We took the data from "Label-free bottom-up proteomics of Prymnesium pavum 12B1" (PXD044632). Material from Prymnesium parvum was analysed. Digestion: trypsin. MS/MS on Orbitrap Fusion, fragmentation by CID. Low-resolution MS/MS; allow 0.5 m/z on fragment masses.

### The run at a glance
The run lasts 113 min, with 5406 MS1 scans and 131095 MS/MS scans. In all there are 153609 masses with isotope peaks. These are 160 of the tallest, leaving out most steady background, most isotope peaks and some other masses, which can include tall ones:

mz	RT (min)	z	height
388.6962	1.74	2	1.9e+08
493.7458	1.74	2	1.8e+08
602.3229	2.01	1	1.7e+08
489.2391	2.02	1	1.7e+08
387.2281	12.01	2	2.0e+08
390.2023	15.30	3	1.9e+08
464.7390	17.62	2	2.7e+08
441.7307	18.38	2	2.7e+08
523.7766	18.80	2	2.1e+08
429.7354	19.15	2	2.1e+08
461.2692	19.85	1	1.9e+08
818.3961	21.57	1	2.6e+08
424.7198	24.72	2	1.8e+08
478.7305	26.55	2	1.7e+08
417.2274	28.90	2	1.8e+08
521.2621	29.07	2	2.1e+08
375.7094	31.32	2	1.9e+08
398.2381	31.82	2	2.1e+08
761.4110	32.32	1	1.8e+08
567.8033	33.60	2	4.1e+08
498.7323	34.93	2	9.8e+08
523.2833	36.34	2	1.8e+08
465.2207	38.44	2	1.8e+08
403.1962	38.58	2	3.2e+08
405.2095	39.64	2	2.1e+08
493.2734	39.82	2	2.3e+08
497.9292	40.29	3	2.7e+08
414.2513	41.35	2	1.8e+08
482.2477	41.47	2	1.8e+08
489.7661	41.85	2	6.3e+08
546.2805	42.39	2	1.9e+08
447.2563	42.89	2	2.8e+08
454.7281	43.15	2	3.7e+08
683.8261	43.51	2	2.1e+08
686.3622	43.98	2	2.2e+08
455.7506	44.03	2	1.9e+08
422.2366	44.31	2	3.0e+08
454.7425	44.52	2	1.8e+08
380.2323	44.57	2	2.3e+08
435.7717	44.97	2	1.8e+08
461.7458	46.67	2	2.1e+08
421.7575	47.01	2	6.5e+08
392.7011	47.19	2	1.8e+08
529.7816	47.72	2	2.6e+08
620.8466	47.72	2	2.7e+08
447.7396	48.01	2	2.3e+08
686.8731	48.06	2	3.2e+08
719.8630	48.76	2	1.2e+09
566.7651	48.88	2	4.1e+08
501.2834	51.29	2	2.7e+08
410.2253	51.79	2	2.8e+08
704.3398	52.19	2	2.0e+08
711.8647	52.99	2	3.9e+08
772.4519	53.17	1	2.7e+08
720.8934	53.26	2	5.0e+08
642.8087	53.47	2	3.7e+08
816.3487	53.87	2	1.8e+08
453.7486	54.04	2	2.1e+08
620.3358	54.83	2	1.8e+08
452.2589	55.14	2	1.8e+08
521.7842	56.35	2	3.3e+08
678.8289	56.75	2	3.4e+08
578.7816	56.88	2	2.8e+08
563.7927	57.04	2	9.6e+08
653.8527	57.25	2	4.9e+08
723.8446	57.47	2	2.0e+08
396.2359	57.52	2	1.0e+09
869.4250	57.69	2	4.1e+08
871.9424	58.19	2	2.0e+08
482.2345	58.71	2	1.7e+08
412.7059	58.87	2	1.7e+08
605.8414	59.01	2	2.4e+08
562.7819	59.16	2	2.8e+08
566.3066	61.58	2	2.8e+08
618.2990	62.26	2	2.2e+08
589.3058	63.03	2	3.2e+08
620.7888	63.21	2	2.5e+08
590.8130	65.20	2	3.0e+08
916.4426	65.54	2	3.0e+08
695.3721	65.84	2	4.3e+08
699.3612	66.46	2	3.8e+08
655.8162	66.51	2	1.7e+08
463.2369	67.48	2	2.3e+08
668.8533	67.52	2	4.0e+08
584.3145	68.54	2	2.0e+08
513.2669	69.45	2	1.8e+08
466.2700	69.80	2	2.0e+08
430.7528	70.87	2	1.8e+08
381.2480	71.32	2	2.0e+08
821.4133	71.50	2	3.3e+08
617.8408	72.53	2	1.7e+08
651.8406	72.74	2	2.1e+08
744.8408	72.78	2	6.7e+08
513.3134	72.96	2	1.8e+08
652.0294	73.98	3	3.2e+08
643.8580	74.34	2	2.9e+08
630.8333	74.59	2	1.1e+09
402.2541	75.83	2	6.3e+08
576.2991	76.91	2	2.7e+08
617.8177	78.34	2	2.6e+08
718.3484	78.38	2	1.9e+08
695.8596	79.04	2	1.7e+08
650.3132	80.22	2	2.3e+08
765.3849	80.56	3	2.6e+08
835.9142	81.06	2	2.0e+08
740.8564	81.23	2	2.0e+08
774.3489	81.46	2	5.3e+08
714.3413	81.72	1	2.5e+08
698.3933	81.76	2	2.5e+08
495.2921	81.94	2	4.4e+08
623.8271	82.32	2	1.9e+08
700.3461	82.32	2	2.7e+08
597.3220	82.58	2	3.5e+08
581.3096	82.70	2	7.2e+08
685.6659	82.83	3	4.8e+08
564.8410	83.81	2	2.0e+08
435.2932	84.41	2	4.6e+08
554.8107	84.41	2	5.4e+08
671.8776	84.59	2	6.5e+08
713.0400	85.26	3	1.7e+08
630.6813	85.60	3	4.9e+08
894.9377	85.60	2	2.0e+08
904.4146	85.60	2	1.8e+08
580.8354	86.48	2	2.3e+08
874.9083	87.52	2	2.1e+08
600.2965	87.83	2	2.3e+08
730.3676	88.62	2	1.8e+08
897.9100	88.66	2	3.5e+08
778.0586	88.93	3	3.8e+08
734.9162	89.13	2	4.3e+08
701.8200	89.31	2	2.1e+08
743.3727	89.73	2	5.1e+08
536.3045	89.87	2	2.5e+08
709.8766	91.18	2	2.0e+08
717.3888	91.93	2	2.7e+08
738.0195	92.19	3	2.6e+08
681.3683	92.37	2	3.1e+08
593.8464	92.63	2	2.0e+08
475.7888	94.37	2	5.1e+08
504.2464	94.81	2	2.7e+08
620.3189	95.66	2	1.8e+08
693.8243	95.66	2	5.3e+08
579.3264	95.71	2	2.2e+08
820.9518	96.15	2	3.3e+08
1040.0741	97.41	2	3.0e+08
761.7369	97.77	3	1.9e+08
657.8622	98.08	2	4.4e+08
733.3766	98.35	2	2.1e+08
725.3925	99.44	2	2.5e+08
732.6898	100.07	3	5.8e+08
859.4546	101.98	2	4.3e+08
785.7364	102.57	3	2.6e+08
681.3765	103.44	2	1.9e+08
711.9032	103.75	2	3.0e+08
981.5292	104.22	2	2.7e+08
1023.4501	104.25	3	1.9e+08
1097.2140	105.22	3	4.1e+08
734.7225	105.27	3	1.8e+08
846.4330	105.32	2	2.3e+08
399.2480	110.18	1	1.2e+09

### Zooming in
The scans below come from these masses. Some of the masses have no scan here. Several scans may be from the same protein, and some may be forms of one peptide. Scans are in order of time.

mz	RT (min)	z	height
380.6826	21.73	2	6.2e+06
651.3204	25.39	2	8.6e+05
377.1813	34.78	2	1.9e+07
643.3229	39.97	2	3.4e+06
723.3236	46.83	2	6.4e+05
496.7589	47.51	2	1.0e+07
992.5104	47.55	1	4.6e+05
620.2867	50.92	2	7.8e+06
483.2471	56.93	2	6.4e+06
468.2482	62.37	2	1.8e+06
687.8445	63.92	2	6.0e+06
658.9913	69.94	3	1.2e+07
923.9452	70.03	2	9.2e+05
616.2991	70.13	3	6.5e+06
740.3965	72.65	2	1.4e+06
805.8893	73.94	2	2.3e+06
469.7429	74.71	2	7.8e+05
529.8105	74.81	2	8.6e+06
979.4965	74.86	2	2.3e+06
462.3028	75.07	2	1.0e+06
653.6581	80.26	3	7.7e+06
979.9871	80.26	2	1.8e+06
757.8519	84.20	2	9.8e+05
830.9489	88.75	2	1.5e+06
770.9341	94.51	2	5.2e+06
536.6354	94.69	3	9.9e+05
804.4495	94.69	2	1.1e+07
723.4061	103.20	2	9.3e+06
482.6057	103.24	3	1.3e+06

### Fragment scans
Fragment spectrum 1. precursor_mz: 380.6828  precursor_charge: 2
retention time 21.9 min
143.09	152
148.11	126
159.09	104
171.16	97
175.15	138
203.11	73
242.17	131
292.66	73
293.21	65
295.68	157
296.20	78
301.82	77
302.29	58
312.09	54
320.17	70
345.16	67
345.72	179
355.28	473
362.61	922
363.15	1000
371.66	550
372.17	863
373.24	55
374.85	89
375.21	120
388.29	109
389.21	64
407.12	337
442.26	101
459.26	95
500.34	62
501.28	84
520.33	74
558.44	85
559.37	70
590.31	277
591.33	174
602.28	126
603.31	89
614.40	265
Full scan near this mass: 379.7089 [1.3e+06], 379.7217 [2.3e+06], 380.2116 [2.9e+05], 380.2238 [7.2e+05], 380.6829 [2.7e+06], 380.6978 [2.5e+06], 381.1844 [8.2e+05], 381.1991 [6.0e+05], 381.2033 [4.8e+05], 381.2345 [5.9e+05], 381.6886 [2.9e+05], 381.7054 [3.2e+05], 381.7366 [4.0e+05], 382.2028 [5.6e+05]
Ion assignments: no assignments
Matches: unknown

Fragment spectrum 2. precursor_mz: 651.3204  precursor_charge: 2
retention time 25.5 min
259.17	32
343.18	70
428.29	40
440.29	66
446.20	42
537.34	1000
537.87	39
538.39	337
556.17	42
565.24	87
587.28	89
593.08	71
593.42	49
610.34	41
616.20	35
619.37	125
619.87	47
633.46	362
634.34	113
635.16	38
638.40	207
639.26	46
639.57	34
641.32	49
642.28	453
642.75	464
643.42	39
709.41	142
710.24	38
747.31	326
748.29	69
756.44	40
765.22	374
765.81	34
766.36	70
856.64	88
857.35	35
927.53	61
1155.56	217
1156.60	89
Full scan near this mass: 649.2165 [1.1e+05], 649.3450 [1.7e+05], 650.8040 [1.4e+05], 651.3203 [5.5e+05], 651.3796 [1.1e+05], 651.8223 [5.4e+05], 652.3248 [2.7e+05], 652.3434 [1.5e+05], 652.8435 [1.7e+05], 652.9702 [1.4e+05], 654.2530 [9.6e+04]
Ion assignments: 343.18: y3 | 428.29: b5-H2O | 440.29: y4 | 446.20: b5 | 537.34: y5 | 565.24: a6 or y11²⁺ | 638.40: y6 | 639.26: y6 isotope | 642.75: parent-H2O²⁺ | 709.41: y7 | 710.24: y7 isotope | 747.31: b8-H2O | 765.22: b8 | 856.64: y8 | 927.53: y9 | 1155.56: b12 | 1156.60: b12 isotope
Matches:
* ATSDAM(ox)ATPPPVK | 99%
Protein: Pyruvate carboxylase (AB1Y20_000691, A0AB34K658)

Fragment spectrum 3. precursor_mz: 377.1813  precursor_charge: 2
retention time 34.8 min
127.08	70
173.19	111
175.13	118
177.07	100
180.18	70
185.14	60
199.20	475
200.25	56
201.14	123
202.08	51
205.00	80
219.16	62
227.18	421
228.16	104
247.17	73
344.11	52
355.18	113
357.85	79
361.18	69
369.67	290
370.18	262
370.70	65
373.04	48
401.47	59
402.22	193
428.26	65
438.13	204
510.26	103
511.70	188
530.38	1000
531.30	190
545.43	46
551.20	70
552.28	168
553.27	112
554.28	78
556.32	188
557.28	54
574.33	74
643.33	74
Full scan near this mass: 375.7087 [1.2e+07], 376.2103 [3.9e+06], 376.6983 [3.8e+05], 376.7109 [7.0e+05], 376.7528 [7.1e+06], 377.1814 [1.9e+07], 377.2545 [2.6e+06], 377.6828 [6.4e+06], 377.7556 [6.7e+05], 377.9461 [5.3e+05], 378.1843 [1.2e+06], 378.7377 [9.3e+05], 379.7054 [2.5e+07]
Ion assignments: no assignments
Matches: unassigned

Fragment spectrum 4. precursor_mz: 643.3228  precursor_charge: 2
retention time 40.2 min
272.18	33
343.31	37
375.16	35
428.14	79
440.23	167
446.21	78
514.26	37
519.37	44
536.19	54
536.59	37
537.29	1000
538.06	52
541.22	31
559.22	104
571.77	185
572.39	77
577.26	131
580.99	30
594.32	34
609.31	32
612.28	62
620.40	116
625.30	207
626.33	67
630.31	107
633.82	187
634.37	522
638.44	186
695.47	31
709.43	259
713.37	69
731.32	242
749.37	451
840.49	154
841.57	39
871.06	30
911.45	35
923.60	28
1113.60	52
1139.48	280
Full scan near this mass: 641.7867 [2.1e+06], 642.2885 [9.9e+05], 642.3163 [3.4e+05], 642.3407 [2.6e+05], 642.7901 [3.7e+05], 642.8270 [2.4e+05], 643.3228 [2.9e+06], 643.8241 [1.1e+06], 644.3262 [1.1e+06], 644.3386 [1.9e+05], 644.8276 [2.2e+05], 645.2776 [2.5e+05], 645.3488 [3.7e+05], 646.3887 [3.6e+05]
Against scan 2, this peptide measures about 16.00 Da lighter. The peaks in common include that scan's b5, y3, y4, y5, y6 and y7. Moved by the same mass: scan 2's b8 to 749.37, b12 to 1139.48, y8 to 840.49, y9 to 911.45.
Ion assignments: 343.31: y3 | 375.16: b4 | 428.14: b5-H2O | 440.23: y4 | 446.21: b5 | 519.37: y5-H2O | 537.29: y5 | 559.22: b6-H2O | 577.26: b6 | 620.40: y6-H2O | 630.31: b7-H2O | 634.37: parent-H2O²⁺ | 638.44: y6 | 709.43: y7 | 731.32: b8-H2O | 749.37: b8 | 840.49: y8 | 841.57: y8 isotope | 911.45: y9 | 1113.60: y11 | 1139.48: b12
Matches:
* ATSDAMATPPPVK | 99%
Protein: Pyruvate carboxylase (AB1Y20_000691, A0AB34K658)

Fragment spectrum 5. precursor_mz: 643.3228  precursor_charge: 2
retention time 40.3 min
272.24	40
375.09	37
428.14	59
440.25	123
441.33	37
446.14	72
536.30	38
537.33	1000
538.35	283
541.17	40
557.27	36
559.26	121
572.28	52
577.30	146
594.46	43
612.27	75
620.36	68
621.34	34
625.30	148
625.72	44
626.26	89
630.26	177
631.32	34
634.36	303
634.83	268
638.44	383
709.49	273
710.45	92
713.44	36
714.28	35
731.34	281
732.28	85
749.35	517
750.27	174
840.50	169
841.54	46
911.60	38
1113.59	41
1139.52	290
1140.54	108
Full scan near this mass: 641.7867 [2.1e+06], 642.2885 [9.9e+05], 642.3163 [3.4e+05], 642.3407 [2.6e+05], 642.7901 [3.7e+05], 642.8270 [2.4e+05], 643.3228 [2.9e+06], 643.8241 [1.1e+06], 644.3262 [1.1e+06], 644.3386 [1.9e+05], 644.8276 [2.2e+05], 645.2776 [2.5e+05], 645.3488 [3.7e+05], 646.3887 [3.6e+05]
The same precursor as scan 4 and at about the same time. Shared peaks include scan 4's b12, y4, y5, y6, y7, y8, y9 and y11.
Ion assignments: 375.09: b4 | 428.14: b5-H2O | 440.25: y4 | 441.33: y4 isotope | 446.14: b5 | 537.33: y5 | 538.35: y5 isotope | 557.27: y11²⁺ | 559.26: b6-H2O | 577.30: b6 | 630.26: b7-H2O | 631.32: b7-H2O isotope | 634.36: parent-H2O²⁺ | 638.44: y6 | 709.49: y7 | 710.45: y7 isotope | 731.34: b8-H2O | 732.28: b8-H2O isotope | 749.35: b8 | 750.27: b8 isotope | 840.50: y8 | 841.54: y8 isotope | 911.60: y9 | 1113.59: y11 | 1139.52: b12 | 1140.54: b12 isotope
Matches:
* ATSDAMATPPPVK | 99%
Protein: Pyruvate carboxylase (AB1Y20_000691, A0AB34K658)

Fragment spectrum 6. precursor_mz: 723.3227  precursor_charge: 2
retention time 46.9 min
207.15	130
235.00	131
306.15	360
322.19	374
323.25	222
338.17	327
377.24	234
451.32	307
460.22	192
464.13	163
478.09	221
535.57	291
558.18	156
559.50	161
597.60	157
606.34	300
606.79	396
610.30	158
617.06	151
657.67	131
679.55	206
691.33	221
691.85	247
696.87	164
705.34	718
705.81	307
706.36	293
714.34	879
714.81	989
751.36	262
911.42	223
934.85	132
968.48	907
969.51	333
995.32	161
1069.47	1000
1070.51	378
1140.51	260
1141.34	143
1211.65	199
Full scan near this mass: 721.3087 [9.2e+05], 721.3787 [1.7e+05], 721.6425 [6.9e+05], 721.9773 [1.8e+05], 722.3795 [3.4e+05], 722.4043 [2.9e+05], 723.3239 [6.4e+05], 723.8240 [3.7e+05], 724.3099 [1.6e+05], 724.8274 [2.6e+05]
Ion assignments: 207.15: a2 | 235.00: b2 | 306.15: b3 | 338.17: y2 | 377.24: b4 | 451.32: y3 | 460.22: b5-H2O | 478.09: b5 | 535.57: y9²⁺ | 606.34: y11²⁺ | 714.81: parent-H2O²⁺ | 751.36: y6 | 911.42: y7 | 968.48: y8 | 969.51: y8 isotope | 995.32: b10 | 1069.47: y9 | 1070.51: y9 isotope | 1140.51: y10 | 1141.34: y10 isotope | 1211.65: y11
Matches:
* YAAATGC(cam)NGELYR | 99%
Protein: PPIase cyclophilin-type domain-containing protein (AB1Y20_003903, A0AB34J874)

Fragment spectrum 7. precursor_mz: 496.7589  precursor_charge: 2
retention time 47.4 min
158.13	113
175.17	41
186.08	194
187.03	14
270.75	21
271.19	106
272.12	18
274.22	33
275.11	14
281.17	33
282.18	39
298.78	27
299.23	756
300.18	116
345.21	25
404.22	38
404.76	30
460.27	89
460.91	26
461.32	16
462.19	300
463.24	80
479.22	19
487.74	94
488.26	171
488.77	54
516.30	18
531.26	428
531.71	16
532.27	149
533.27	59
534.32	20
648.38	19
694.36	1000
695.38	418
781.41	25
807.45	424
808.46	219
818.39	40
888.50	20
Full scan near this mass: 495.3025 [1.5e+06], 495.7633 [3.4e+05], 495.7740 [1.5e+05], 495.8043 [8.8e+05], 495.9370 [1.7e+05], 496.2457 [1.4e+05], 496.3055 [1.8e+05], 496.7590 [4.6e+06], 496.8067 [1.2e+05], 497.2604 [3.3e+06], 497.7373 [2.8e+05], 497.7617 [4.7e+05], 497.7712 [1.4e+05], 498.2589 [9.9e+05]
Ion assignments: 158.13: a2 or y1-NH3 | 175.17: y1 | 186.08: b2 | 271.19: a3 | 274.22: y2 | 281.17: b3-H2O | 282.18: b3-NH3 | 299.23: b3 | 345.21: y3 | 404.22: y7²⁺ | 460.27: y4 | 462.19: b4 | 463.24: b4 isotope | 487.74: parent-H2O²⁺ | 531.26: y5 | 533.27: b5 | 534.32: b5 isotope | 648.38: b6 | 694.36: y6 | 695.38: y6 isotope | 807.45: y7 | 808.46: y7 isotope | 818.39: b8
Matches:
* NALYADAVR | 99%
Protein: Pyruvate carboxylase (AB1Y20_000691, A0AB34K658)

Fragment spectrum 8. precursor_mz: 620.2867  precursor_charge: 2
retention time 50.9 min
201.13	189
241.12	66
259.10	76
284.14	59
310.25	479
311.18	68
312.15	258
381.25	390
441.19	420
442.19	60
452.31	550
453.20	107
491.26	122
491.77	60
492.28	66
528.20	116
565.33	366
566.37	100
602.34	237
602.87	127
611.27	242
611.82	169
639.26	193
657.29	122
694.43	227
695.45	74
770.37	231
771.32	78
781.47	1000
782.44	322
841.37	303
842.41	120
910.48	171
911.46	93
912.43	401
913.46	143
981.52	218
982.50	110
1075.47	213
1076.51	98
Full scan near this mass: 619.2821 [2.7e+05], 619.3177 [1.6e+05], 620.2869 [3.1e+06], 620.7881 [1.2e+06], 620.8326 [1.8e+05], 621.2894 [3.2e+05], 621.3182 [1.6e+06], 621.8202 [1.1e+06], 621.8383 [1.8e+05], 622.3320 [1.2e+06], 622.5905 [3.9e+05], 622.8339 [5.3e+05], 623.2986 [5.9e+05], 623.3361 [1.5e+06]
Ion assignments: 241.12: b2-H2O | 259.10: b2 | 310.25: y2 | 312.15: b3-H2O | 381.25: y3 | 441.19: b4-H2O | 452.31: y4 | 453.20: y4 isotope | 491.26: y9²⁺ | 528.20: b5-H2O | 565.33: y5 | 566.37: y5 isotope | 611.27: parent-H2O²⁺ | 657.29: b6-H2O | 694.43: y6 | 695.45: y6 isotope | 770.37: b7-H2O | 771.32: b7-H2O isotope | 781.47: y7 | 782.44: y7 isotope | 841.37: b8-H2O | 842.41: b8-H2O isotope | 910.48: y8 | 911.46: y8 isotope | 912.43: b9-H2O | 913.46: b9-H2O isotope | 981.52: y9 | 982.50: y9 isotope | 1075.47: b10-H2O | 1076.51: b10-H2O isotope
Matches:
* EEAESEIAAYK | 99%
Protein: V-type proton ATPase subunit G (AB1Y20_000924, A0AB34K674)

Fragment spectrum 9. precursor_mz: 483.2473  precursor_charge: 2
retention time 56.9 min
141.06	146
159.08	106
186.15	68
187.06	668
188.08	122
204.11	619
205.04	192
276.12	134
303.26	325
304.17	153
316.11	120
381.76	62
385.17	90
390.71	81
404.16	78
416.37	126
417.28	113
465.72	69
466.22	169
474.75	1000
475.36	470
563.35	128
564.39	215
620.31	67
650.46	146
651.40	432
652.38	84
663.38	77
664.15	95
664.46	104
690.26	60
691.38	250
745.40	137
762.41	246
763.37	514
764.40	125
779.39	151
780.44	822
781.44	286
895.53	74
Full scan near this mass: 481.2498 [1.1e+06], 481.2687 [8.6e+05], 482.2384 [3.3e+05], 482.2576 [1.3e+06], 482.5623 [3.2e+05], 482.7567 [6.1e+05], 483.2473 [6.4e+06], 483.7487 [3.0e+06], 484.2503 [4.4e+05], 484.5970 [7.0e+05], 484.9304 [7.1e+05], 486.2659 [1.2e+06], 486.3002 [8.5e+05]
Ion assignments: 159.08: a2 | 186.15: y2-H2O | 187.06: b2 | 204.11: y2 | 303.26: y3 | 316.11: b3 | 385.17: b4-H2O | 390.71: y7²⁺ | 416.37: y4 | 563.35: y5 | 650.46: y6 | 663.38: b6 | 762.41: b7 | 779.39: y7
Matches:
* ADESFLVGK | 99%
Protein: Pyruvate carboxylase (AB1Y20_000691, A0AB34K658)

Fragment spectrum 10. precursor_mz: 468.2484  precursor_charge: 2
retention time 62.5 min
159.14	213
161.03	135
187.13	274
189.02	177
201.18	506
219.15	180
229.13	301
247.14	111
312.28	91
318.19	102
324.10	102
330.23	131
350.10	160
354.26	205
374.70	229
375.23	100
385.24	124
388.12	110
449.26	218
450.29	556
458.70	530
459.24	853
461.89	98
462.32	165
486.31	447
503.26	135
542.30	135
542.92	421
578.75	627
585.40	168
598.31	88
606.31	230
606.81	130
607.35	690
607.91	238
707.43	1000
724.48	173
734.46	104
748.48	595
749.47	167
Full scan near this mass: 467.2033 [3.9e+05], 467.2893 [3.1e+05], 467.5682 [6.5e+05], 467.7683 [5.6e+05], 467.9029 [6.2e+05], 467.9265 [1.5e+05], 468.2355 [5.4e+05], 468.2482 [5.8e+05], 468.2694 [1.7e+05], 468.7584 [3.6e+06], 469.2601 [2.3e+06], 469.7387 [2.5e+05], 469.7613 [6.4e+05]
Ion assignments: 201.18: a2 | 229.13: b2 | 312.28: b3-H2O | 330.23: b3 | 354.26: y6²⁺ | 450.29: y3 | 459.24: parent-H2O²⁺ | 486.31: b5 | 606.31: y5 | 707.43: y6
Matches:
* DITGVQFR | 90%
Protein: Uncharacterized protein (AB1Y20_012735, A0AB34IJI3)

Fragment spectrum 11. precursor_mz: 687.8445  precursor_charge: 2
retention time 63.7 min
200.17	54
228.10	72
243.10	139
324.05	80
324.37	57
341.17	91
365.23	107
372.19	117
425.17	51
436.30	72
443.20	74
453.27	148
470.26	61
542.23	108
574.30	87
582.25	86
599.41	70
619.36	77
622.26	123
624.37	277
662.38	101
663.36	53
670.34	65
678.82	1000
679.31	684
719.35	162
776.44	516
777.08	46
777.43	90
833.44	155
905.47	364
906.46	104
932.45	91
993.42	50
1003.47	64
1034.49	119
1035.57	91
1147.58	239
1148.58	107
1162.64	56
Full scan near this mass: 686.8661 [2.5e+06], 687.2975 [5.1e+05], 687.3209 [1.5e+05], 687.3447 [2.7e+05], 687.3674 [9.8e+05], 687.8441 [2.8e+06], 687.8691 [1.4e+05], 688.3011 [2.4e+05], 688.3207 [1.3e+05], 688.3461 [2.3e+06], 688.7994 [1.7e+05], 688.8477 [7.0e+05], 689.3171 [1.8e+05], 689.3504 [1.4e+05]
Ion assignments: 228.10: b2 | 324.37: b3-NH3 | 341.17: b3 | 365.23: y3 | 436.30: y4 | 453.27: b4-NH3 | 470.26: b4 | 574.30: y11²⁺ | 582.25: b5-NH3 | 599.41: b5 | 662.38: y6 | 663.36: y6 isotope | 678.82: parent-H2O²⁺ | 719.35: y7 | 776.44: y8 | 905.47: y9 | 906.46: y9 isotope | 993.42: b10-NH3 | 1034.49: y10 | 1035.57: y10 isotope | 1147.58: y11 | 1148.58: y11 isotope
Matches:
* QVLEEGGPEAFAK | 99%
Protein: Pyruvate carboxylase (AB1Y20_000691, A0AB34K658)

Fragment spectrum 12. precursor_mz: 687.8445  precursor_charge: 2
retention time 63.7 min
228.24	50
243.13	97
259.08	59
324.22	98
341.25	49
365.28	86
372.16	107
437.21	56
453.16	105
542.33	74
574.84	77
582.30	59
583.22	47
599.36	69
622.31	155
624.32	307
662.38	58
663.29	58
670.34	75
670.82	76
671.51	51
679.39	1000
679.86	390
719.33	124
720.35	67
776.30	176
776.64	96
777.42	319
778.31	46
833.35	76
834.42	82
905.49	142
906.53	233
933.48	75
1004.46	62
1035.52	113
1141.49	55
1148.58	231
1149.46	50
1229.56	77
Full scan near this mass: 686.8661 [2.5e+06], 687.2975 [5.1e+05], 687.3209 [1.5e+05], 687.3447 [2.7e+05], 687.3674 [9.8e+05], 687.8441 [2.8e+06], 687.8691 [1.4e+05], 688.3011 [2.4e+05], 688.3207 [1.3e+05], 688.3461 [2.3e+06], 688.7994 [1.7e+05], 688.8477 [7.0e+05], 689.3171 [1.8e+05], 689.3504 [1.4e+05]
The same precursor as scan 11 and at about the same time. The peaks in common include scan 11's b2, b3, b5, y3, y6, y7, y8 and y9.
Ion assignments: 228.24: b2 | 324.22: b3-NH3 | 341.25: b3 | 365.28: y3 | 453.16: b4-NH3 or y9²⁺ | 582.30: b5-NH3 | 599.36: b5 | 662.38: y6 | 719.33: y7 | 720.35: y7 isotope | 776.30: y8 | 905.49: y9 | 1229.56: y12-NH3
Matches:
* QVLEEGGPEAFAK | 99%
Protein: Pyruvate carboxylase (AB1Y20_000691, A0AB34K658)

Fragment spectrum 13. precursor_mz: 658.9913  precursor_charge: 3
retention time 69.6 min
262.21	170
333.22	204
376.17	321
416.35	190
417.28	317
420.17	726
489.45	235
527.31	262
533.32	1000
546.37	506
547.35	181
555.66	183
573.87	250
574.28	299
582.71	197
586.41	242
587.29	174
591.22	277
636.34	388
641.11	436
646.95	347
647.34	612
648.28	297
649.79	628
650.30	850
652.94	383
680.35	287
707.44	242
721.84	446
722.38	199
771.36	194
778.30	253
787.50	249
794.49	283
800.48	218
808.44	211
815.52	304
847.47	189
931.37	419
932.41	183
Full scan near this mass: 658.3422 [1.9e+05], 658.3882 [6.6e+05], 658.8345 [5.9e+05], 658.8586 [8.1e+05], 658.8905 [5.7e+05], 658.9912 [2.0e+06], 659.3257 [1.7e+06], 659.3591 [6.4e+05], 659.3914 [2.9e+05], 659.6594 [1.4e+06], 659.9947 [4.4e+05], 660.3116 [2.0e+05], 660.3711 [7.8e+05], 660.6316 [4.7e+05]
Ion assignments: 262.21: y2 | 333.22: y3 | 420.17: y4 | 527.31: b9²⁺ | 533.32: y5 | 573.87: y10-H2O²⁺ | 591.22: b10²⁺ | 647.34: y11²⁺ | 652.94: parent-H2O³⁺ | 680.35: y6 | 721.84: b12²⁺ | 778.30: b13²⁺ | 794.49: y7 | 808.44: y14²⁺ | 931.37: y16²⁺
Matches:
* IVM(ox)HQGELEQNFLSASR | 99%
Protein: Pyruvate carboxylase (AB1Y20_000691, A0AB34K658)

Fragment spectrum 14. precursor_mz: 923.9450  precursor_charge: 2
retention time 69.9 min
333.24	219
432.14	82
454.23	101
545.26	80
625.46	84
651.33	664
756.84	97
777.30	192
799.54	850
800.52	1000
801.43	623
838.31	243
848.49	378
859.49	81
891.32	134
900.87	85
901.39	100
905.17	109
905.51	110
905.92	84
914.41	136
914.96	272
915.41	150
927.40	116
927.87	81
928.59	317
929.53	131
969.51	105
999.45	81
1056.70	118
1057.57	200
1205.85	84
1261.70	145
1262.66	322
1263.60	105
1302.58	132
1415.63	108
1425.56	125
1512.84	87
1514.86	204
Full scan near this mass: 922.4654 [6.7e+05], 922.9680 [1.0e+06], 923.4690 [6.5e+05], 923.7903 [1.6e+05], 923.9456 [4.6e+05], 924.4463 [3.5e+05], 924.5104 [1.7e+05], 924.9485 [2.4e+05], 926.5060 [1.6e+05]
Ion assignments: 333.24: y3 | 545.26: y5 | 625.46: b6-H2O | 651.33: y11²⁺ | 799.54: b14-H2O²⁺ | 848.49: y7 | 914.96: parent-H2O²⁺ | 999.45: b9 | 1302.58: b11 | 1514.86: b13
Matches:
* VTTEDPIQDFRPDTGR | 90%
Protein: Pyruvate carboxylase (AB1Y20_000691, A0AB34K658)

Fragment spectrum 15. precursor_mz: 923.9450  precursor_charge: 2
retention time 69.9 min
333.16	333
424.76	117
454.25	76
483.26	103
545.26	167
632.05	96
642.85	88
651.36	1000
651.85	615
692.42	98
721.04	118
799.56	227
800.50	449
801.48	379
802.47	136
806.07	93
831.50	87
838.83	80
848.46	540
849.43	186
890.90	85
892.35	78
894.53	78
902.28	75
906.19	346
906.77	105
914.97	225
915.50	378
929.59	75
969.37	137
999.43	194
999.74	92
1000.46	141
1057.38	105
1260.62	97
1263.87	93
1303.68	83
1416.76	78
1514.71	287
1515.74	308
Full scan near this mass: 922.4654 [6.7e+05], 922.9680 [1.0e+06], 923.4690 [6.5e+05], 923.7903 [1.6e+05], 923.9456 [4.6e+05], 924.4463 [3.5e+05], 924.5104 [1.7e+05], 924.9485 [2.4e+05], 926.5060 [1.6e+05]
Same precursor as scan 14 and at about the same time. The peaks in common include that scan's b9, b13, y3, y5, y7 and y11²⁺.
Ion assignments: 333.16: y3 | 545.26: y5 | 651.36: y11²⁺ | 848.46: y7 | 849.43: y7 isotope | 914.97: parent-H2O²⁺ | 999.43: b9 | 1416.76: y12 | 1514.71: b13 | 1515.74: b13 isotope
Matches:
* VTTEDPIQDFRPDTGR | 90%
Protein: Pyruvate carboxylase (AB1Y20_000691, A0AB34K658)

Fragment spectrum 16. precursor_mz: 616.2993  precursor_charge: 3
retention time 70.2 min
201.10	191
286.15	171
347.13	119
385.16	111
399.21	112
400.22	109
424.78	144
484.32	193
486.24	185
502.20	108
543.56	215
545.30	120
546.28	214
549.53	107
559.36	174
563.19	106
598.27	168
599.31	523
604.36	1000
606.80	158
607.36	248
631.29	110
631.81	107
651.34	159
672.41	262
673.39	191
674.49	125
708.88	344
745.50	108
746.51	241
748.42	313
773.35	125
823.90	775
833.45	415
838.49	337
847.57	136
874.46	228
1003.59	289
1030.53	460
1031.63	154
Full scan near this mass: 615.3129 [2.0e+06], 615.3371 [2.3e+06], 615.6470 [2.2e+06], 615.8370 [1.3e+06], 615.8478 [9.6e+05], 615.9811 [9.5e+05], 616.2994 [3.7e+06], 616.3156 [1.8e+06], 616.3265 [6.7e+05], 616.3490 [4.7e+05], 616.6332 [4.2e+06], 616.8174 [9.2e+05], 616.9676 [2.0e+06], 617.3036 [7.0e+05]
Ion assignments: 201.10: b2 | 424.78: y7²⁺ | 545.30: y5 | 546.28: b5 or y9²⁺ | 651.34: y11²⁺ | 708.88: y12²⁺ | 773.35: y13²⁺ | 823.90: y14²⁺ | 874.46: y15²⁺
Matches:
* VTTEDPIQDFRPDTGR | 90%
Protein: Pyruvate carboxylase (AB1Y20_000691, A0AB34K658)

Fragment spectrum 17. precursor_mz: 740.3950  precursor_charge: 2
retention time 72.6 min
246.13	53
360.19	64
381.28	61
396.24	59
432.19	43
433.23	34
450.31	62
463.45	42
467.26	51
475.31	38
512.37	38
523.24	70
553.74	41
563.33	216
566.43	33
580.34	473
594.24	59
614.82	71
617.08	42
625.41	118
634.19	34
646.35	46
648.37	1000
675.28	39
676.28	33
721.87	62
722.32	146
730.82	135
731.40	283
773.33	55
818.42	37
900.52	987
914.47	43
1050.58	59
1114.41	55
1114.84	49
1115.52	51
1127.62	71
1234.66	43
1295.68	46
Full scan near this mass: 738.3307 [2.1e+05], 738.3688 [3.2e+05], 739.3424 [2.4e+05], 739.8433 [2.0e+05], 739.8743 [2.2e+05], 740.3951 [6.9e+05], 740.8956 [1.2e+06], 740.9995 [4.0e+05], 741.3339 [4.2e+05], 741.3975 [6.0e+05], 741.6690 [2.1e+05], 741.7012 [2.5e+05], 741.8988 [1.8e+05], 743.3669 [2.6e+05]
Ion assignments: 246.13: y2 | 450.31: b5-NH3 | 467.26: b5 | 475.31: y4 | 563.33: b6-NH3 | 580.34: b6 | 648.37: y12²⁺ | 675.28: y6 | 731.40: parent-H2O²⁺ | 900.52: y8 | 1127.62: y10 | 1234.66: b12 | 1295.68: y12
Matches:
* ALPANIPQSINDAR | 99%
Protein: Ubiquinone biosynthesis protein (AB1Y20_015443, A0AB34K079)

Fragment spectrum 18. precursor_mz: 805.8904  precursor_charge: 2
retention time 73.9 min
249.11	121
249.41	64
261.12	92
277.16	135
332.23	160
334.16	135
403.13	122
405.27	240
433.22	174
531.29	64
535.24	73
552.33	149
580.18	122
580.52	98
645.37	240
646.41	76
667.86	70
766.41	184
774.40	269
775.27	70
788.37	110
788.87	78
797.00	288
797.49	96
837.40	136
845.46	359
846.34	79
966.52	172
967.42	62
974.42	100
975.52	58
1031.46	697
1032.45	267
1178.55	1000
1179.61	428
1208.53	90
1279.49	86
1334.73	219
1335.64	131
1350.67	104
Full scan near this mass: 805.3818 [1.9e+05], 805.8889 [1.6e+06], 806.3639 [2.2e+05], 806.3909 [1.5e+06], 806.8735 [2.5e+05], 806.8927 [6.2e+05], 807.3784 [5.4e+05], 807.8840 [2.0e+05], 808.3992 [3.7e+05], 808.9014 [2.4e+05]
Ion assignments: 249.11: a2 | 261.12: y2 | 277.16: b2 | 332.23: y3 | 334.16: b3 | 403.13: y4 | 405.27: a4 | 433.22: b4 | 531.29: y5 | 552.33: a5 | 580.18: b5 | 645.37: y6 | 646.41: y6 isotope | 667.86: y13²⁺ | 766.41: b7 | 774.40: y7 | 775.27: y7 isotope | 797.00: parent-H2O²⁺ | 837.40: b8 | 845.46: y8 | 846.34: y8 isotope | 966.52: b9 | 967.42: b9 isotope | 974.42: y9 | 975.52: y9 isotope | 1031.46: y10 | 1032.45: y10 isotope | 1178.55: y11 | 1179.61: y11 isotope | 1208.53: b11 | 1279.49: b12 | 1334.73: y13 | 1335.64: y13 isotope | 1350.67: b13
Matches:
* YIGVFGEAENQAANK | 99%
Protein: Heme-binding protein 2 (AB1Y20_015529, A0AB34K0H8)

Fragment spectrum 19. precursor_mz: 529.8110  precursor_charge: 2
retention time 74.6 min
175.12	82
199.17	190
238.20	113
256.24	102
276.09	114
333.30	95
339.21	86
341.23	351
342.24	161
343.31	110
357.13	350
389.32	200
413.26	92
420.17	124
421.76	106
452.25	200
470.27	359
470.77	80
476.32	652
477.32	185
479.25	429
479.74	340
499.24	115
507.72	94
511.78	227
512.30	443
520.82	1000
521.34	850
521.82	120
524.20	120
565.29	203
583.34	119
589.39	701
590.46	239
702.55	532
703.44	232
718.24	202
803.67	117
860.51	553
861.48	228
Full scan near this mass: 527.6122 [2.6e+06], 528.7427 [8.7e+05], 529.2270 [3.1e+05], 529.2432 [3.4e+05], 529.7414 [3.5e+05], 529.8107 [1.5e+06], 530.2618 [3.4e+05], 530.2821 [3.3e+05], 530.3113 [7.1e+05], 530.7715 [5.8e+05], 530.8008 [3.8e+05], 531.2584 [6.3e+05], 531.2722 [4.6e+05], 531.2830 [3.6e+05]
Ion assignments: 175.12: y1 | 199.17: b2 | 238.20: b3-H2O | 256.24: b3 | 276.09: y2 | 339.21: b4-H2O | 357.13: b4 | 389.32: y3 | 452.25: b5-H2O | 470.27: b5 | 476.32: y4 | 477.32: y4 isotope | 479.25: y9²⁺ | 520.82: parent-H2O²⁺ | 565.29: b6-H2O | 583.34: b6 | 589.39: y5 | 590.46: y5 isotope | 702.55: y6 | 703.44: y6 isotope | 860.51: y8 | 861.48: y8 isotope
Matches:
* TPGTLLSLTR | 99%
Protein: DDE Tnp4 domain-containing protein (AB1Y20_012743, A0AB34ILD2)

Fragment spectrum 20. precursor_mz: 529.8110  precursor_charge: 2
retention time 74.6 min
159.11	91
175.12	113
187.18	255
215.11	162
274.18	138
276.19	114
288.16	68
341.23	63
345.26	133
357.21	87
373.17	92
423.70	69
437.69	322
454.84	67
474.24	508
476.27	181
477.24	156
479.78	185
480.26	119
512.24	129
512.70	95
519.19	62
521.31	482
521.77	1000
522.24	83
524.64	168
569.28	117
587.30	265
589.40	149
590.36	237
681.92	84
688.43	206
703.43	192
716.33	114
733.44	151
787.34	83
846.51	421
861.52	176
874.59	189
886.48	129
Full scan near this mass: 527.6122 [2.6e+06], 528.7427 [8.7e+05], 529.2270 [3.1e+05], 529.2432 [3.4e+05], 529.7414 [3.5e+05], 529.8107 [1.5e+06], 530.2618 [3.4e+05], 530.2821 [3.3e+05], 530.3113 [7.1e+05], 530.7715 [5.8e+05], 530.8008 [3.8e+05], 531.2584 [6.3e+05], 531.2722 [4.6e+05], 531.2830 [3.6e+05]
Same precursor as scan 19 and at about the same time. The peaks in common include that scan's b4, y1, y2, y4 and y5.
Ion assignments: 175.12: y1 | 276.19: y2 | 357.21: b4 | 476.27: y4 | 521.77: parent-NH3²⁺ | 589.40: y5
Matches:
* TPGTLLSLTR | 90%
Protein: DDE Tnp4 domain-containing protein (AB1Y20_012743, A0AB34ILD2)

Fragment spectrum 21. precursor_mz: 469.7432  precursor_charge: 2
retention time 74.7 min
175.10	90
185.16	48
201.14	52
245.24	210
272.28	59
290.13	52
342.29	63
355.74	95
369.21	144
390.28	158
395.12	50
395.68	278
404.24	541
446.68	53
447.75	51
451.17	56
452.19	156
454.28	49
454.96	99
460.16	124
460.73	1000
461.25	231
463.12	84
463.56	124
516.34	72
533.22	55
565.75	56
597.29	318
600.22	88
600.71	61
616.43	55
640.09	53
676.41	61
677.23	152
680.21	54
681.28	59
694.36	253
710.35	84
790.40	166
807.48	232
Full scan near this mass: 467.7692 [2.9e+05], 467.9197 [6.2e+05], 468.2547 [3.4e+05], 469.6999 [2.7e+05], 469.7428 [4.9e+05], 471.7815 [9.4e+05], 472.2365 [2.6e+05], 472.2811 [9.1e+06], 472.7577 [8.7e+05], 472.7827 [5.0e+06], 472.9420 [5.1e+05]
Ion assignments: 245.24: y2 | 404.24: b7²⁺ | 460.73: parent-H2O²⁺ | 616.43: y5 | 676.41: b6-H2O | 677.23: b6-NH3 | 694.36: b6 | 790.40: b7-NH3 | 807.48: b7
Matches:
* QGHWGQLI | 98%
Protein: Uncharacterized protein (AB1Y20_012735, A0AB34IJI3)

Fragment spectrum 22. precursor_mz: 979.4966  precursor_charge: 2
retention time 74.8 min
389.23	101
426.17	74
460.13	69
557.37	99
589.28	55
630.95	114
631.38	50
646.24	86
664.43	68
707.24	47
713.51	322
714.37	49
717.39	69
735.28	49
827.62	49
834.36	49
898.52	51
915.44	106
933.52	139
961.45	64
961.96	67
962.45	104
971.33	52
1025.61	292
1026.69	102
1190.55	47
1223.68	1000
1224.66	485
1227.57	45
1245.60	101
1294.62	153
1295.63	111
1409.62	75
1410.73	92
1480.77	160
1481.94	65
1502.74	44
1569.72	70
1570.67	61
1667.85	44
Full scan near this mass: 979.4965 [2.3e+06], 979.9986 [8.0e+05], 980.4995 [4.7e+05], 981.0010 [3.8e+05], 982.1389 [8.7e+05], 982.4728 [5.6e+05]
Ion assignments: 389.23: y3 | 460.13: b4-H2O | 646.24: b6-H2O | 664.43: b6 | 707.24: a7 | 713.51: y6 | 714.37: y6 isotope | 717.39: b7-H2O | 735.28: b7 | 827.62: y7 | 915.44: b9-H2O | 933.52: b9 | 1025.61: y9 | 1026.69: y9 isotope | 1223.68: y11 | 1224.66: y11 isotope | 1227.57: b12-H2O | 1245.60: b12 | 1294.62: y12 | 1295.63: y12 isotope | 1409.62: y13 | 1480.77: y14 | 1481.94: y14 isotope | 1569.72: b15 | 1570.67: b15 isotope
Matches:
* YQSVADAPTPTNPNITLR | 99%
Protein: Heme-binding protein 2 (AB1Y20_015529, A0AB34K0H8)

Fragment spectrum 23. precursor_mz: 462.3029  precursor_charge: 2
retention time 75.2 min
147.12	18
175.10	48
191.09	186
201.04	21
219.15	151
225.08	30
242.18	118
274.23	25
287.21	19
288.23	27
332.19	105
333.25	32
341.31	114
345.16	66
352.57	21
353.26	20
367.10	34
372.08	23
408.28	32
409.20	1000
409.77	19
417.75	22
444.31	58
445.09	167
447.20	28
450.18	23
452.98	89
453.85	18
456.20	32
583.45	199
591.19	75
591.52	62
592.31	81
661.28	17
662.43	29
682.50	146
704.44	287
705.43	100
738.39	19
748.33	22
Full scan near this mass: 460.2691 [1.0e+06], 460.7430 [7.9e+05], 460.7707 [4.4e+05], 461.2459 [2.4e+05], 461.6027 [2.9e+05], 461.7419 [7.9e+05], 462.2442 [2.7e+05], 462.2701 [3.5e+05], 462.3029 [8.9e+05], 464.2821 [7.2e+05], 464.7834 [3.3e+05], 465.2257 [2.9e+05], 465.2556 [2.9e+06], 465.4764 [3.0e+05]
Ion assignments: 175.10: y1 | 225.08: b2-NH3 | 242.18: b2 | 274.23: y2 | 341.31: b3 | 583.45: y5 | 682.50: y6
Matches:
* LQVPLVVR | 50%
Protein: DDE Tnp4 domain-containing protein (AB1Y20_012743, A0AB34ILD2), if the peptide is right

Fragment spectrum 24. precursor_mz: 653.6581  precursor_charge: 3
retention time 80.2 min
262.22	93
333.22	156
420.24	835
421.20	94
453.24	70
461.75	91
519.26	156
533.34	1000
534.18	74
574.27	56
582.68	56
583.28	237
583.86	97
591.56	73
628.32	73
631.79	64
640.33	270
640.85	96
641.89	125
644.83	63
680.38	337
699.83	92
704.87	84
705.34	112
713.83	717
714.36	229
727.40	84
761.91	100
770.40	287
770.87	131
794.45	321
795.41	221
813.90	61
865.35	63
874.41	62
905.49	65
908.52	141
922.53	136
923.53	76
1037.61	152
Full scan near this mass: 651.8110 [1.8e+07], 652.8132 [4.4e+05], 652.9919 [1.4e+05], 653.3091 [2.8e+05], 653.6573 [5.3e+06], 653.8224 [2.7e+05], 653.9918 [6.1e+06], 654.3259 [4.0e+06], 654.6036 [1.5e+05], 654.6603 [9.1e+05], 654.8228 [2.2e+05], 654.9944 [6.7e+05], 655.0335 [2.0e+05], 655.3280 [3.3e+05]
Against scan 13, this peptide measures about 16.00 Da lighter. Recurring here: scan 13's y2, y3, y4, y5, y6 and y7. Moved by the same mass, divided by the ion's charge: scan 13's b9²⁺ to 519.26, b12²⁺ to 713.83, b13²⁺ to 770.40.
Ion assignments: 262.22: y2 | 333.22: y3 | 420.24: y4 | 421.20: y4 isotope | 461.75: y8²⁺ | 519.26: b9²⁺ | 533.34: y5 | 534.18: y5 isotope | 640.33: b11²⁺ | 680.38: y6 | 704.87: b12-H2O²⁺ | 713.83: b12²⁺ | 770.40: b13²⁺ | 794.45: y7 | 813.90: b14²⁺ | 874.41: y15²⁺ | 905.49: y8-NH3 | 908.52: b8 | 922.53: y8 | 1037.61: b9
Matches:
* IVMHQGELEQNFLSASR | 99%
Protein: Pyruvate carboxylase (AB1Y20_000691, A0AB34K658)

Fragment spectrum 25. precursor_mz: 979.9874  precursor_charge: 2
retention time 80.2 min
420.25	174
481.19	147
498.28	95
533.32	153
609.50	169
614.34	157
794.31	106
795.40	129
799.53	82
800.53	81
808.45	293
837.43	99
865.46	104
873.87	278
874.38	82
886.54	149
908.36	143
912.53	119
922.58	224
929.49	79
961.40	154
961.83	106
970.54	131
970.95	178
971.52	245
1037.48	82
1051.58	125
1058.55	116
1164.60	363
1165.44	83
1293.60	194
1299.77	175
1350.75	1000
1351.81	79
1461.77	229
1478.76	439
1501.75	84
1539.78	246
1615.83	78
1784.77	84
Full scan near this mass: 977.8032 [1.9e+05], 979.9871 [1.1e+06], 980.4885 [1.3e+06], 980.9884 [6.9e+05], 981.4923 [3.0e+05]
The same neutral mass as scan 24, in a different charge state and at about the same time. Shared peaks include scan 24's b8, b9, y4, y5, y7 and y8.
Ion assignments: 420.25: y4 | 481.19: b4 | 533.32: y5 | 609.50: b5 | 794.31: y7 | 795.40: b7 | 799.53: y14-H2O²⁺ | 808.45: y14²⁺ | 873.87: y15²⁺ | 908.36: b8 | 922.58: y8 | 970.95: parent-H2O²⁺ | 1037.48: b9 | 1051.58: y9 | 1164.60: y10 | 1165.44: y10 isotope | 1293.60: y11 | 1350.75: y12 | 1351.81: y12 isotope | 1461.77: y13-NH3 | 1478.76: y13 | 1539.78: b13 | 1615.83: y14 | 1784.77: b16
Matches:
* IVMHQGELEQNFLSASR | 99%
Protein: Pyruvate carboxylase (AB1Y20_000691, A0AB34K658)

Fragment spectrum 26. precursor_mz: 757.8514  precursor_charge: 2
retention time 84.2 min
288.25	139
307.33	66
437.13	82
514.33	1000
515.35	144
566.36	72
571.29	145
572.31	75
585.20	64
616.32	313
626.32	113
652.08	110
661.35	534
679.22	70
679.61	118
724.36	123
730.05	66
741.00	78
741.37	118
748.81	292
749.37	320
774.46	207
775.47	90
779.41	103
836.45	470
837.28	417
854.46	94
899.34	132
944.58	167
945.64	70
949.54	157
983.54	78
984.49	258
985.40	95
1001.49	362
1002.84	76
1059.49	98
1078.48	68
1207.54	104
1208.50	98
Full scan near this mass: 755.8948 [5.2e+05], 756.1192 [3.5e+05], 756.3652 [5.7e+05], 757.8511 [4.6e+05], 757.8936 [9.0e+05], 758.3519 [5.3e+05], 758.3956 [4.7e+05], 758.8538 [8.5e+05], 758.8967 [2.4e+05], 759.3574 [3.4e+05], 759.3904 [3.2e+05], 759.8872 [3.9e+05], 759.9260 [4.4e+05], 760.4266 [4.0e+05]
Ion assignments: 307.33: y2 | 437.13: b3 | 566.36: b4 | 616.32: y5 | 661.35: b5-H2O | 679.22: b5 | 748.81: parent-H2O²⁺ | 779.41: y6 | 836.45: y7 | 899.34: b7 | 949.54: y8 | 1207.54: y10
Matches:
* FC(cam)EEIGYPVIC(cam)K | 99%
Protein: Pyruvate carboxylase (AB1Y20_000691, A0AB34K658)

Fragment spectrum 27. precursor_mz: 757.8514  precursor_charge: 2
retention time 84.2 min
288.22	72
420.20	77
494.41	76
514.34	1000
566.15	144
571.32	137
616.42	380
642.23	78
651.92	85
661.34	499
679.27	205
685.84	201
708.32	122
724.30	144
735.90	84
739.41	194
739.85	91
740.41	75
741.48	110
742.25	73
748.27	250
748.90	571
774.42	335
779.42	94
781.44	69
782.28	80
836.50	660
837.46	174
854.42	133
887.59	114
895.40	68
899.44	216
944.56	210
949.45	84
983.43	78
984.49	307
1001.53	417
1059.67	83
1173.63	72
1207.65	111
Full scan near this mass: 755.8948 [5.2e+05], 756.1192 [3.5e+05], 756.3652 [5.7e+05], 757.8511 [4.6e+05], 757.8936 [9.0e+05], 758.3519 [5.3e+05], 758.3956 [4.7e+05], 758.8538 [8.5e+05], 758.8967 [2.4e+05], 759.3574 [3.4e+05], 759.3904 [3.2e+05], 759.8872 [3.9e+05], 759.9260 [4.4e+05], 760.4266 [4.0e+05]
Same precursor as scan 26 and at about the same time. The peaks in common include that scan's b4, b5, b7, y5, y6, y7, y8 and y10.
Ion assignments: 566.15: b4 | 616.42: y5 | 661.34: b5-H2O | 679.27: b5 | 708.32: a6 | 748.90: parent-H2O²⁺ | 779.42: y6 | 836.50: y7 | 837.46: y7 isotope | 899.44: b7 | 949.45: y8 | 1207.65: y10
Matches:
* FC(cam)EEIGYPVIC(cam)K | 99%
Protein: Pyruvate carboxylase (AB1Y20_000691, A0AB34K658)

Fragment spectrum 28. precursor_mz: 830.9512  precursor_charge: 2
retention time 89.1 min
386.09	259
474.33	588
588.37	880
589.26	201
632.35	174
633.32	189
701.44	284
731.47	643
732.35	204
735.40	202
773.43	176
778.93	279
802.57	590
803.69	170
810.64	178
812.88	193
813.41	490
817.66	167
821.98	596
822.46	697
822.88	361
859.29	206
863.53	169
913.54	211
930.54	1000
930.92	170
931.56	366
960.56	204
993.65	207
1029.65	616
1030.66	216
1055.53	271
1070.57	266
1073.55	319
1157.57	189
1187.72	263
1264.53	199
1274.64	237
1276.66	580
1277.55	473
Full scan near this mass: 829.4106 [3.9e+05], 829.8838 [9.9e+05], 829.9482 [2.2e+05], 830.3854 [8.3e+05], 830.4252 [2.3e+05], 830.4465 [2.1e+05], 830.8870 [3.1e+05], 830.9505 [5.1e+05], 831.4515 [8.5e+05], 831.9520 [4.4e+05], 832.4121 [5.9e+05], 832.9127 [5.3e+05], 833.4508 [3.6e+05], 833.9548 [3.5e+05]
Ion assignments: 474.33: y4 | 588.37: y5 | 589.26: y5 isotope | 632.35: b5 | 701.44: y6 | 731.47: b6 | 732.35: b6 isotope | 802.57: y7 | 803.69: y7 isotope | 821.98: parent-H2O²⁺ | 913.54: y8-NH3 | 930.54: y8 | 960.56: b8 | 1029.65: y9 | 1030.66: y9 isotope | 1055.53: b9-H2O | 1073.55: b9 | 1157.57: y10 | 1187.72: b10 | 1274.64: b11
Matches:
* FVEQQVQTLNSVLR | 99%
Protein: Ubiquinone biosynthesis protein (AB1Y20_015443, A0AB34K079)

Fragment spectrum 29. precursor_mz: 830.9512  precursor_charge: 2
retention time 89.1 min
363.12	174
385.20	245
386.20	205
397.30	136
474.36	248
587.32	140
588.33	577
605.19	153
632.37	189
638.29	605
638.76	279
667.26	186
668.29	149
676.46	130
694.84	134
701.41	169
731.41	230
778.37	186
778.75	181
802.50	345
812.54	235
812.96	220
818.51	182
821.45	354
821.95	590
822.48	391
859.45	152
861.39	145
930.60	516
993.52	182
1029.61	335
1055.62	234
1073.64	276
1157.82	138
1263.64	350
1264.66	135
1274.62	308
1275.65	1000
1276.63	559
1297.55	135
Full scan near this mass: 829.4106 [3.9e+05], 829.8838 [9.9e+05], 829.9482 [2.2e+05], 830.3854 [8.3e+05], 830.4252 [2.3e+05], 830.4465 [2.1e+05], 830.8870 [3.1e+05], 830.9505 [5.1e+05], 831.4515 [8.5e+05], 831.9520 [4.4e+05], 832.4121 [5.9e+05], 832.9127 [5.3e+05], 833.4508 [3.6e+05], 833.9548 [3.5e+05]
Same precursor as scan 28 and at about the same time. Recurring here: that scan's b11, y4, y5, y6, y7, y8, y9 and y10.
Ion assignments: 474.36: y4 | 588.33: y5 | 632.37: b5 | 701.41: y6 | 731.41: b6 | 802.50: y7 | 821.95: parent-H2O²⁺ | 859.45: b7 | 930.60: y8 | 1029.61: y9 | 1055.62: b9-H2O | 1073.64: b9 | 1157.82: y10 | 1274.62: b11
Matches:
* FVEQQVQTLNSVLR | 99%
Protein: Ubiquinone biosynthesis protein (AB1Y20_015443, A0AB34K079)

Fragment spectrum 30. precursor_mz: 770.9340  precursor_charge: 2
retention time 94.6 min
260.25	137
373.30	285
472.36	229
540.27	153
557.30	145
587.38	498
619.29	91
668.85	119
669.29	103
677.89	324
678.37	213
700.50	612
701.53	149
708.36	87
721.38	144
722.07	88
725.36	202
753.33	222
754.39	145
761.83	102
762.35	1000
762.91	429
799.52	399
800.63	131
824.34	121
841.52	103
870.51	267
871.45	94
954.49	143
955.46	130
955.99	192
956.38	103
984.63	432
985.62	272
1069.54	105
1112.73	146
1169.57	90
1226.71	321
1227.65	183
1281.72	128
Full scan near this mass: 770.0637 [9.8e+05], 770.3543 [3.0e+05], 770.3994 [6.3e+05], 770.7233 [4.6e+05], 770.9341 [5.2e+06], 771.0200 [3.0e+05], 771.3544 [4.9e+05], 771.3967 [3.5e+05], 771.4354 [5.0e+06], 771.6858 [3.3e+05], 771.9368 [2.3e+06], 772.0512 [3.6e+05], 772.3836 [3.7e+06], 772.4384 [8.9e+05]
Ion assignments: 260.25: y2 | 373.30: y3 | 472.36: y4 | 540.27: b5-NH3 | 557.30: b5 | 587.38: y5 | 668.85: y12-H2O²⁺ | 677.89: y12²⁺ | 700.50: y6 | 701.53: y6 isotope | 721.38: y13²⁺ | 725.36: b7-NH3 | 762.35: parent-H2O²⁺ | 762.91: parent-NH3²⁺ | 799.52: y7 | 800.63: y7 isotope | 824.34: b8-NH3 | 841.52: b8 | 870.51: y8 | 871.45: y8 isotope | 954.49: b9 | 984.63: y9 | 985.62: y9 isotope | 1069.54: b10 | 1112.73: y10 | 1226.71: y11 | 1227.65: y11 isotope | 1281.72: b12
Matches:
* VSQNQNAVIDVLLK | 99%
Protein: V-type proton ATPase subunit G (AB1Y20_000924, A0AB34K674)

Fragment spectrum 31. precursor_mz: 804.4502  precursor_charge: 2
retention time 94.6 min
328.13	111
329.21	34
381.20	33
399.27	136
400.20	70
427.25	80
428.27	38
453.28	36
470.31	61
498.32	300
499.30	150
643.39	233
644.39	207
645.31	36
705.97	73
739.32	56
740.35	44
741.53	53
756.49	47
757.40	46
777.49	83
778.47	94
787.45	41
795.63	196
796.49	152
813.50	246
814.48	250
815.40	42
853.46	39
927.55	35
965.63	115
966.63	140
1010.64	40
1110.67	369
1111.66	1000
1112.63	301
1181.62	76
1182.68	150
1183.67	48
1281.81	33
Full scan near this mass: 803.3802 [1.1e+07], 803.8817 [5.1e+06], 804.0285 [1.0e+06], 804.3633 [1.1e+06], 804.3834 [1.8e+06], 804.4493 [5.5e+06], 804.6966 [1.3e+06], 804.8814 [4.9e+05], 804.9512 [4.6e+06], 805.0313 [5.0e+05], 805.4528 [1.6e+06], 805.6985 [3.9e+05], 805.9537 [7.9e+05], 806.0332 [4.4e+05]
Ion assignments: 328.13: b3 | 399.27: a4 or y3-H2O | 427.25: b4 | 470.31: a5 | 498.32: b5 | 643.39: y5 | 756.49: y6 | 777.49: b8-H2O | 778.47: b8-NH3 | 813.50: y7 | 965.63: b10 | 1110.67: y10 | 1181.62: y11
Matches:
* VVEVAPSIGLPEELR | 90%
Protein: Pyruvate carboxylase (AB1Y20_000691, A0AB34K658)

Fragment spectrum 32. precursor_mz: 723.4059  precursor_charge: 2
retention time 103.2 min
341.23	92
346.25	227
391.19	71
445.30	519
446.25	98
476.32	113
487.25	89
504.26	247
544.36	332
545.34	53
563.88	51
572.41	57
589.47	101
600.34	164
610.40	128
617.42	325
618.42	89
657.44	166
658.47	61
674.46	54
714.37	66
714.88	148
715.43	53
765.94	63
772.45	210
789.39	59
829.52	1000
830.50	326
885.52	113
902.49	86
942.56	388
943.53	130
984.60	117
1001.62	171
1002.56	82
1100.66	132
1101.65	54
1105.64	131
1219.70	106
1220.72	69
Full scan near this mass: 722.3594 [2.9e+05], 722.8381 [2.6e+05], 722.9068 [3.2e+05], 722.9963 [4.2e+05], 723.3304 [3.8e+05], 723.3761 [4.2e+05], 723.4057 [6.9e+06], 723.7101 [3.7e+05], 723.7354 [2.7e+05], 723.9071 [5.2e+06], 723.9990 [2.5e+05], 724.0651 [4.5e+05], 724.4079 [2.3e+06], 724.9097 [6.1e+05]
Ion assignments: 341.23: b3 | 346.25: y3 | 445.30: y4 | 446.25: y4 isotope | 476.32: a4 | 487.25: b4-NH3 | 504.26: b4 | 544.36: y5 | 545.34: y5 isotope | 589.47: a5 | 600.34: b5-NH3 | 610.40: y11²⁺ | 617.42: b5 | 618.42: b5 isotope | 657.44: y6 | 658.47: y6 isotope | 674.46: b6 | 714.37: parent-H2O²⁺ | 772.45: y7 | 789.39: b7 | 829.52: y8 | 830.50: y8 isotope | 885.52: b8-NH3 | 902.49: b8 | 942.56: y9 | 943.53: y9 isotope | 984.60: b9-NH3 | 1001.62: b9 | 1002.56: b9 isotope | 1100.66: b10 | 1101.65: b10 isotope | 1105.64: y10 | 1219.70: y11 | 1220.72: y11 isotope
Matches:
* LLNYLGDLVVNGR | 99%
Protein: Pyruvate carboxylase (AB1Y20_000691, A0AB34K658)

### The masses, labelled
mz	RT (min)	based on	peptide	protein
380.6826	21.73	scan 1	unknown	-
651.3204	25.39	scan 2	ATSDAM(ox)ATPPPVK	Pyruvate carboxylase (A0AB34K658)
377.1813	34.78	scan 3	unknown	-
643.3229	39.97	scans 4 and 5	ATSDAMATPPPVK	Pyruvate carboxylase (A0AB34K658)
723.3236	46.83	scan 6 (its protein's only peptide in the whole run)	YAAATGC(cam)NGELYR	PPIase cyclophilin-type domain-containing protein (A0AB34J874) (rests on one peptide)
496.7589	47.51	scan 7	NALYADAVR	Pyruvate carboxylase (A0AB34K658)
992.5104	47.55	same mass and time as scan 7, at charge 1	NALYADAVR	Pyruvate carboxylase (A0AB34K658)
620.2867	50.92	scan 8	EEAESEIAAYK	V-type proton ATPase subunit G (A0AB34K674)
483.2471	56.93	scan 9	ADESFLVGK	Pyruvate carboxylase (A0AB34K658)
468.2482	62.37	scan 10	DITGVQFR	Uncharacterized protein (A0AB34IJI3)
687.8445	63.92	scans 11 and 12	QVLEEGGPEAFAK	Pyruvate carboxylase (A0AB34K658)
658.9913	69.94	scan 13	IVM(ox)HQGELEQNFLSASR	Pyruvate carboxylase (A0AB34K658)
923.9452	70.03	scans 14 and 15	VTTEDPIQDFRPDTGR	Pyruvate carboxylase (A0AB34K658)
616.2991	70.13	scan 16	VTTEDPIQDFRPDTGR	Pyruvate carboxylase (A0AB34K658)
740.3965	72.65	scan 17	ALPANIPQSINDAR	Ubiquinone biosynthesis protein (A0AB34K079)
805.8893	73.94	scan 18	YIGVFGEAENQAANK	Heme-binding protein 2 (A0AB34K0H8)
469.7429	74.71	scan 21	QGHWGQLI	Uncharacterized protein (A0AB34IJI3)
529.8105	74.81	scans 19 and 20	TPGTLLSLTR	DDE Tnp4 domain-containing protein (A0AB34ILD2)
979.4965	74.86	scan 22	YQSVADAPTPTNPNITLR	Heme-binding protein 2 (A0AB34K0H8)
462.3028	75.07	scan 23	LQVPLVVR (only a guess)	DDE Tnp4 domain-containing protein (A0AB34ILD2), if the peptide is right
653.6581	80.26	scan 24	IVMHQGELEQNFLSASR	Pyruvate carboxylase (A0AB34K658)
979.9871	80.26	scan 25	IVMHQGELEQNFLSASR	Pyruvate carboxylase (A0AB34K658)
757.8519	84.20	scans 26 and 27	FC(cam)EEIGYPVIC(cam)K	Pyruvate carboxylase (A0AB34K658)
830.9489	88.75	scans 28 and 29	FVEQQVQTLNSVLR	Ubiquinone biosynthesis protein (A0AB34K079)
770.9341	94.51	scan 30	VSQNQNAVIDVLLK	V-type proton ATPase subunit G (A0AB34K674)
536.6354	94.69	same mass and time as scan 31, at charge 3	VVEVAPSIGLPEELR	Pyruvate carboxylase (A0AB34K658)
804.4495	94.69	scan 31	VVEVAPSIGLPEELR	Pyruvate carboxylase (A0AB34K658)
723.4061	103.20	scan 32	LLNYLGDLVVNGR	Pyruvate carboxylase (A0AB34K658)
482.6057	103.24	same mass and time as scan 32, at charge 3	LLNYLGDLVVNGR	Pyruvate carboxylase (A0AB34K658)

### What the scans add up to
- Scans 2, 4, 5, 7, 9, 11, 12, 13, 14, 15, 16, 24, 25, 26, 27, 31 and 32: 9 peptides of Pyruvate carboxylase (AB1Y20_000691, A0AB34K658). These scans cover residues 28-40, 89-97, 192-203, 215-231, 286-309, 391-406, 517-529 and 560-572 of its 1194 residues.
- Scans 8 and 30: 2 peptides of V-type proton ATPase subunit G (AB1Y20_000924, A0AB34K674). These scans cover residues 62-72 and 112-125 of its 132 residues.
- Scans 10 and 21: 2 peptides of Uncharacterized protein (AB1Y20_012735, A0AB34IJI3). These scans cover residues 188-195 and 396-403 of its 403 residues.
- Scans 17, 28 and 29: 2 peptides of Ubiquinone biosynthesis protein (AB1Y20_015443, A0AB34K079). These scans cover residues 161-174 and 231-244 of its 246 residues.
- Scans 18 and 22: 2 peptides of Heme-binding protein 2 (AB1Y20_015529, A0AB34K0H8). These scans cover residues 59-73 and 115-132 of its 208 residues.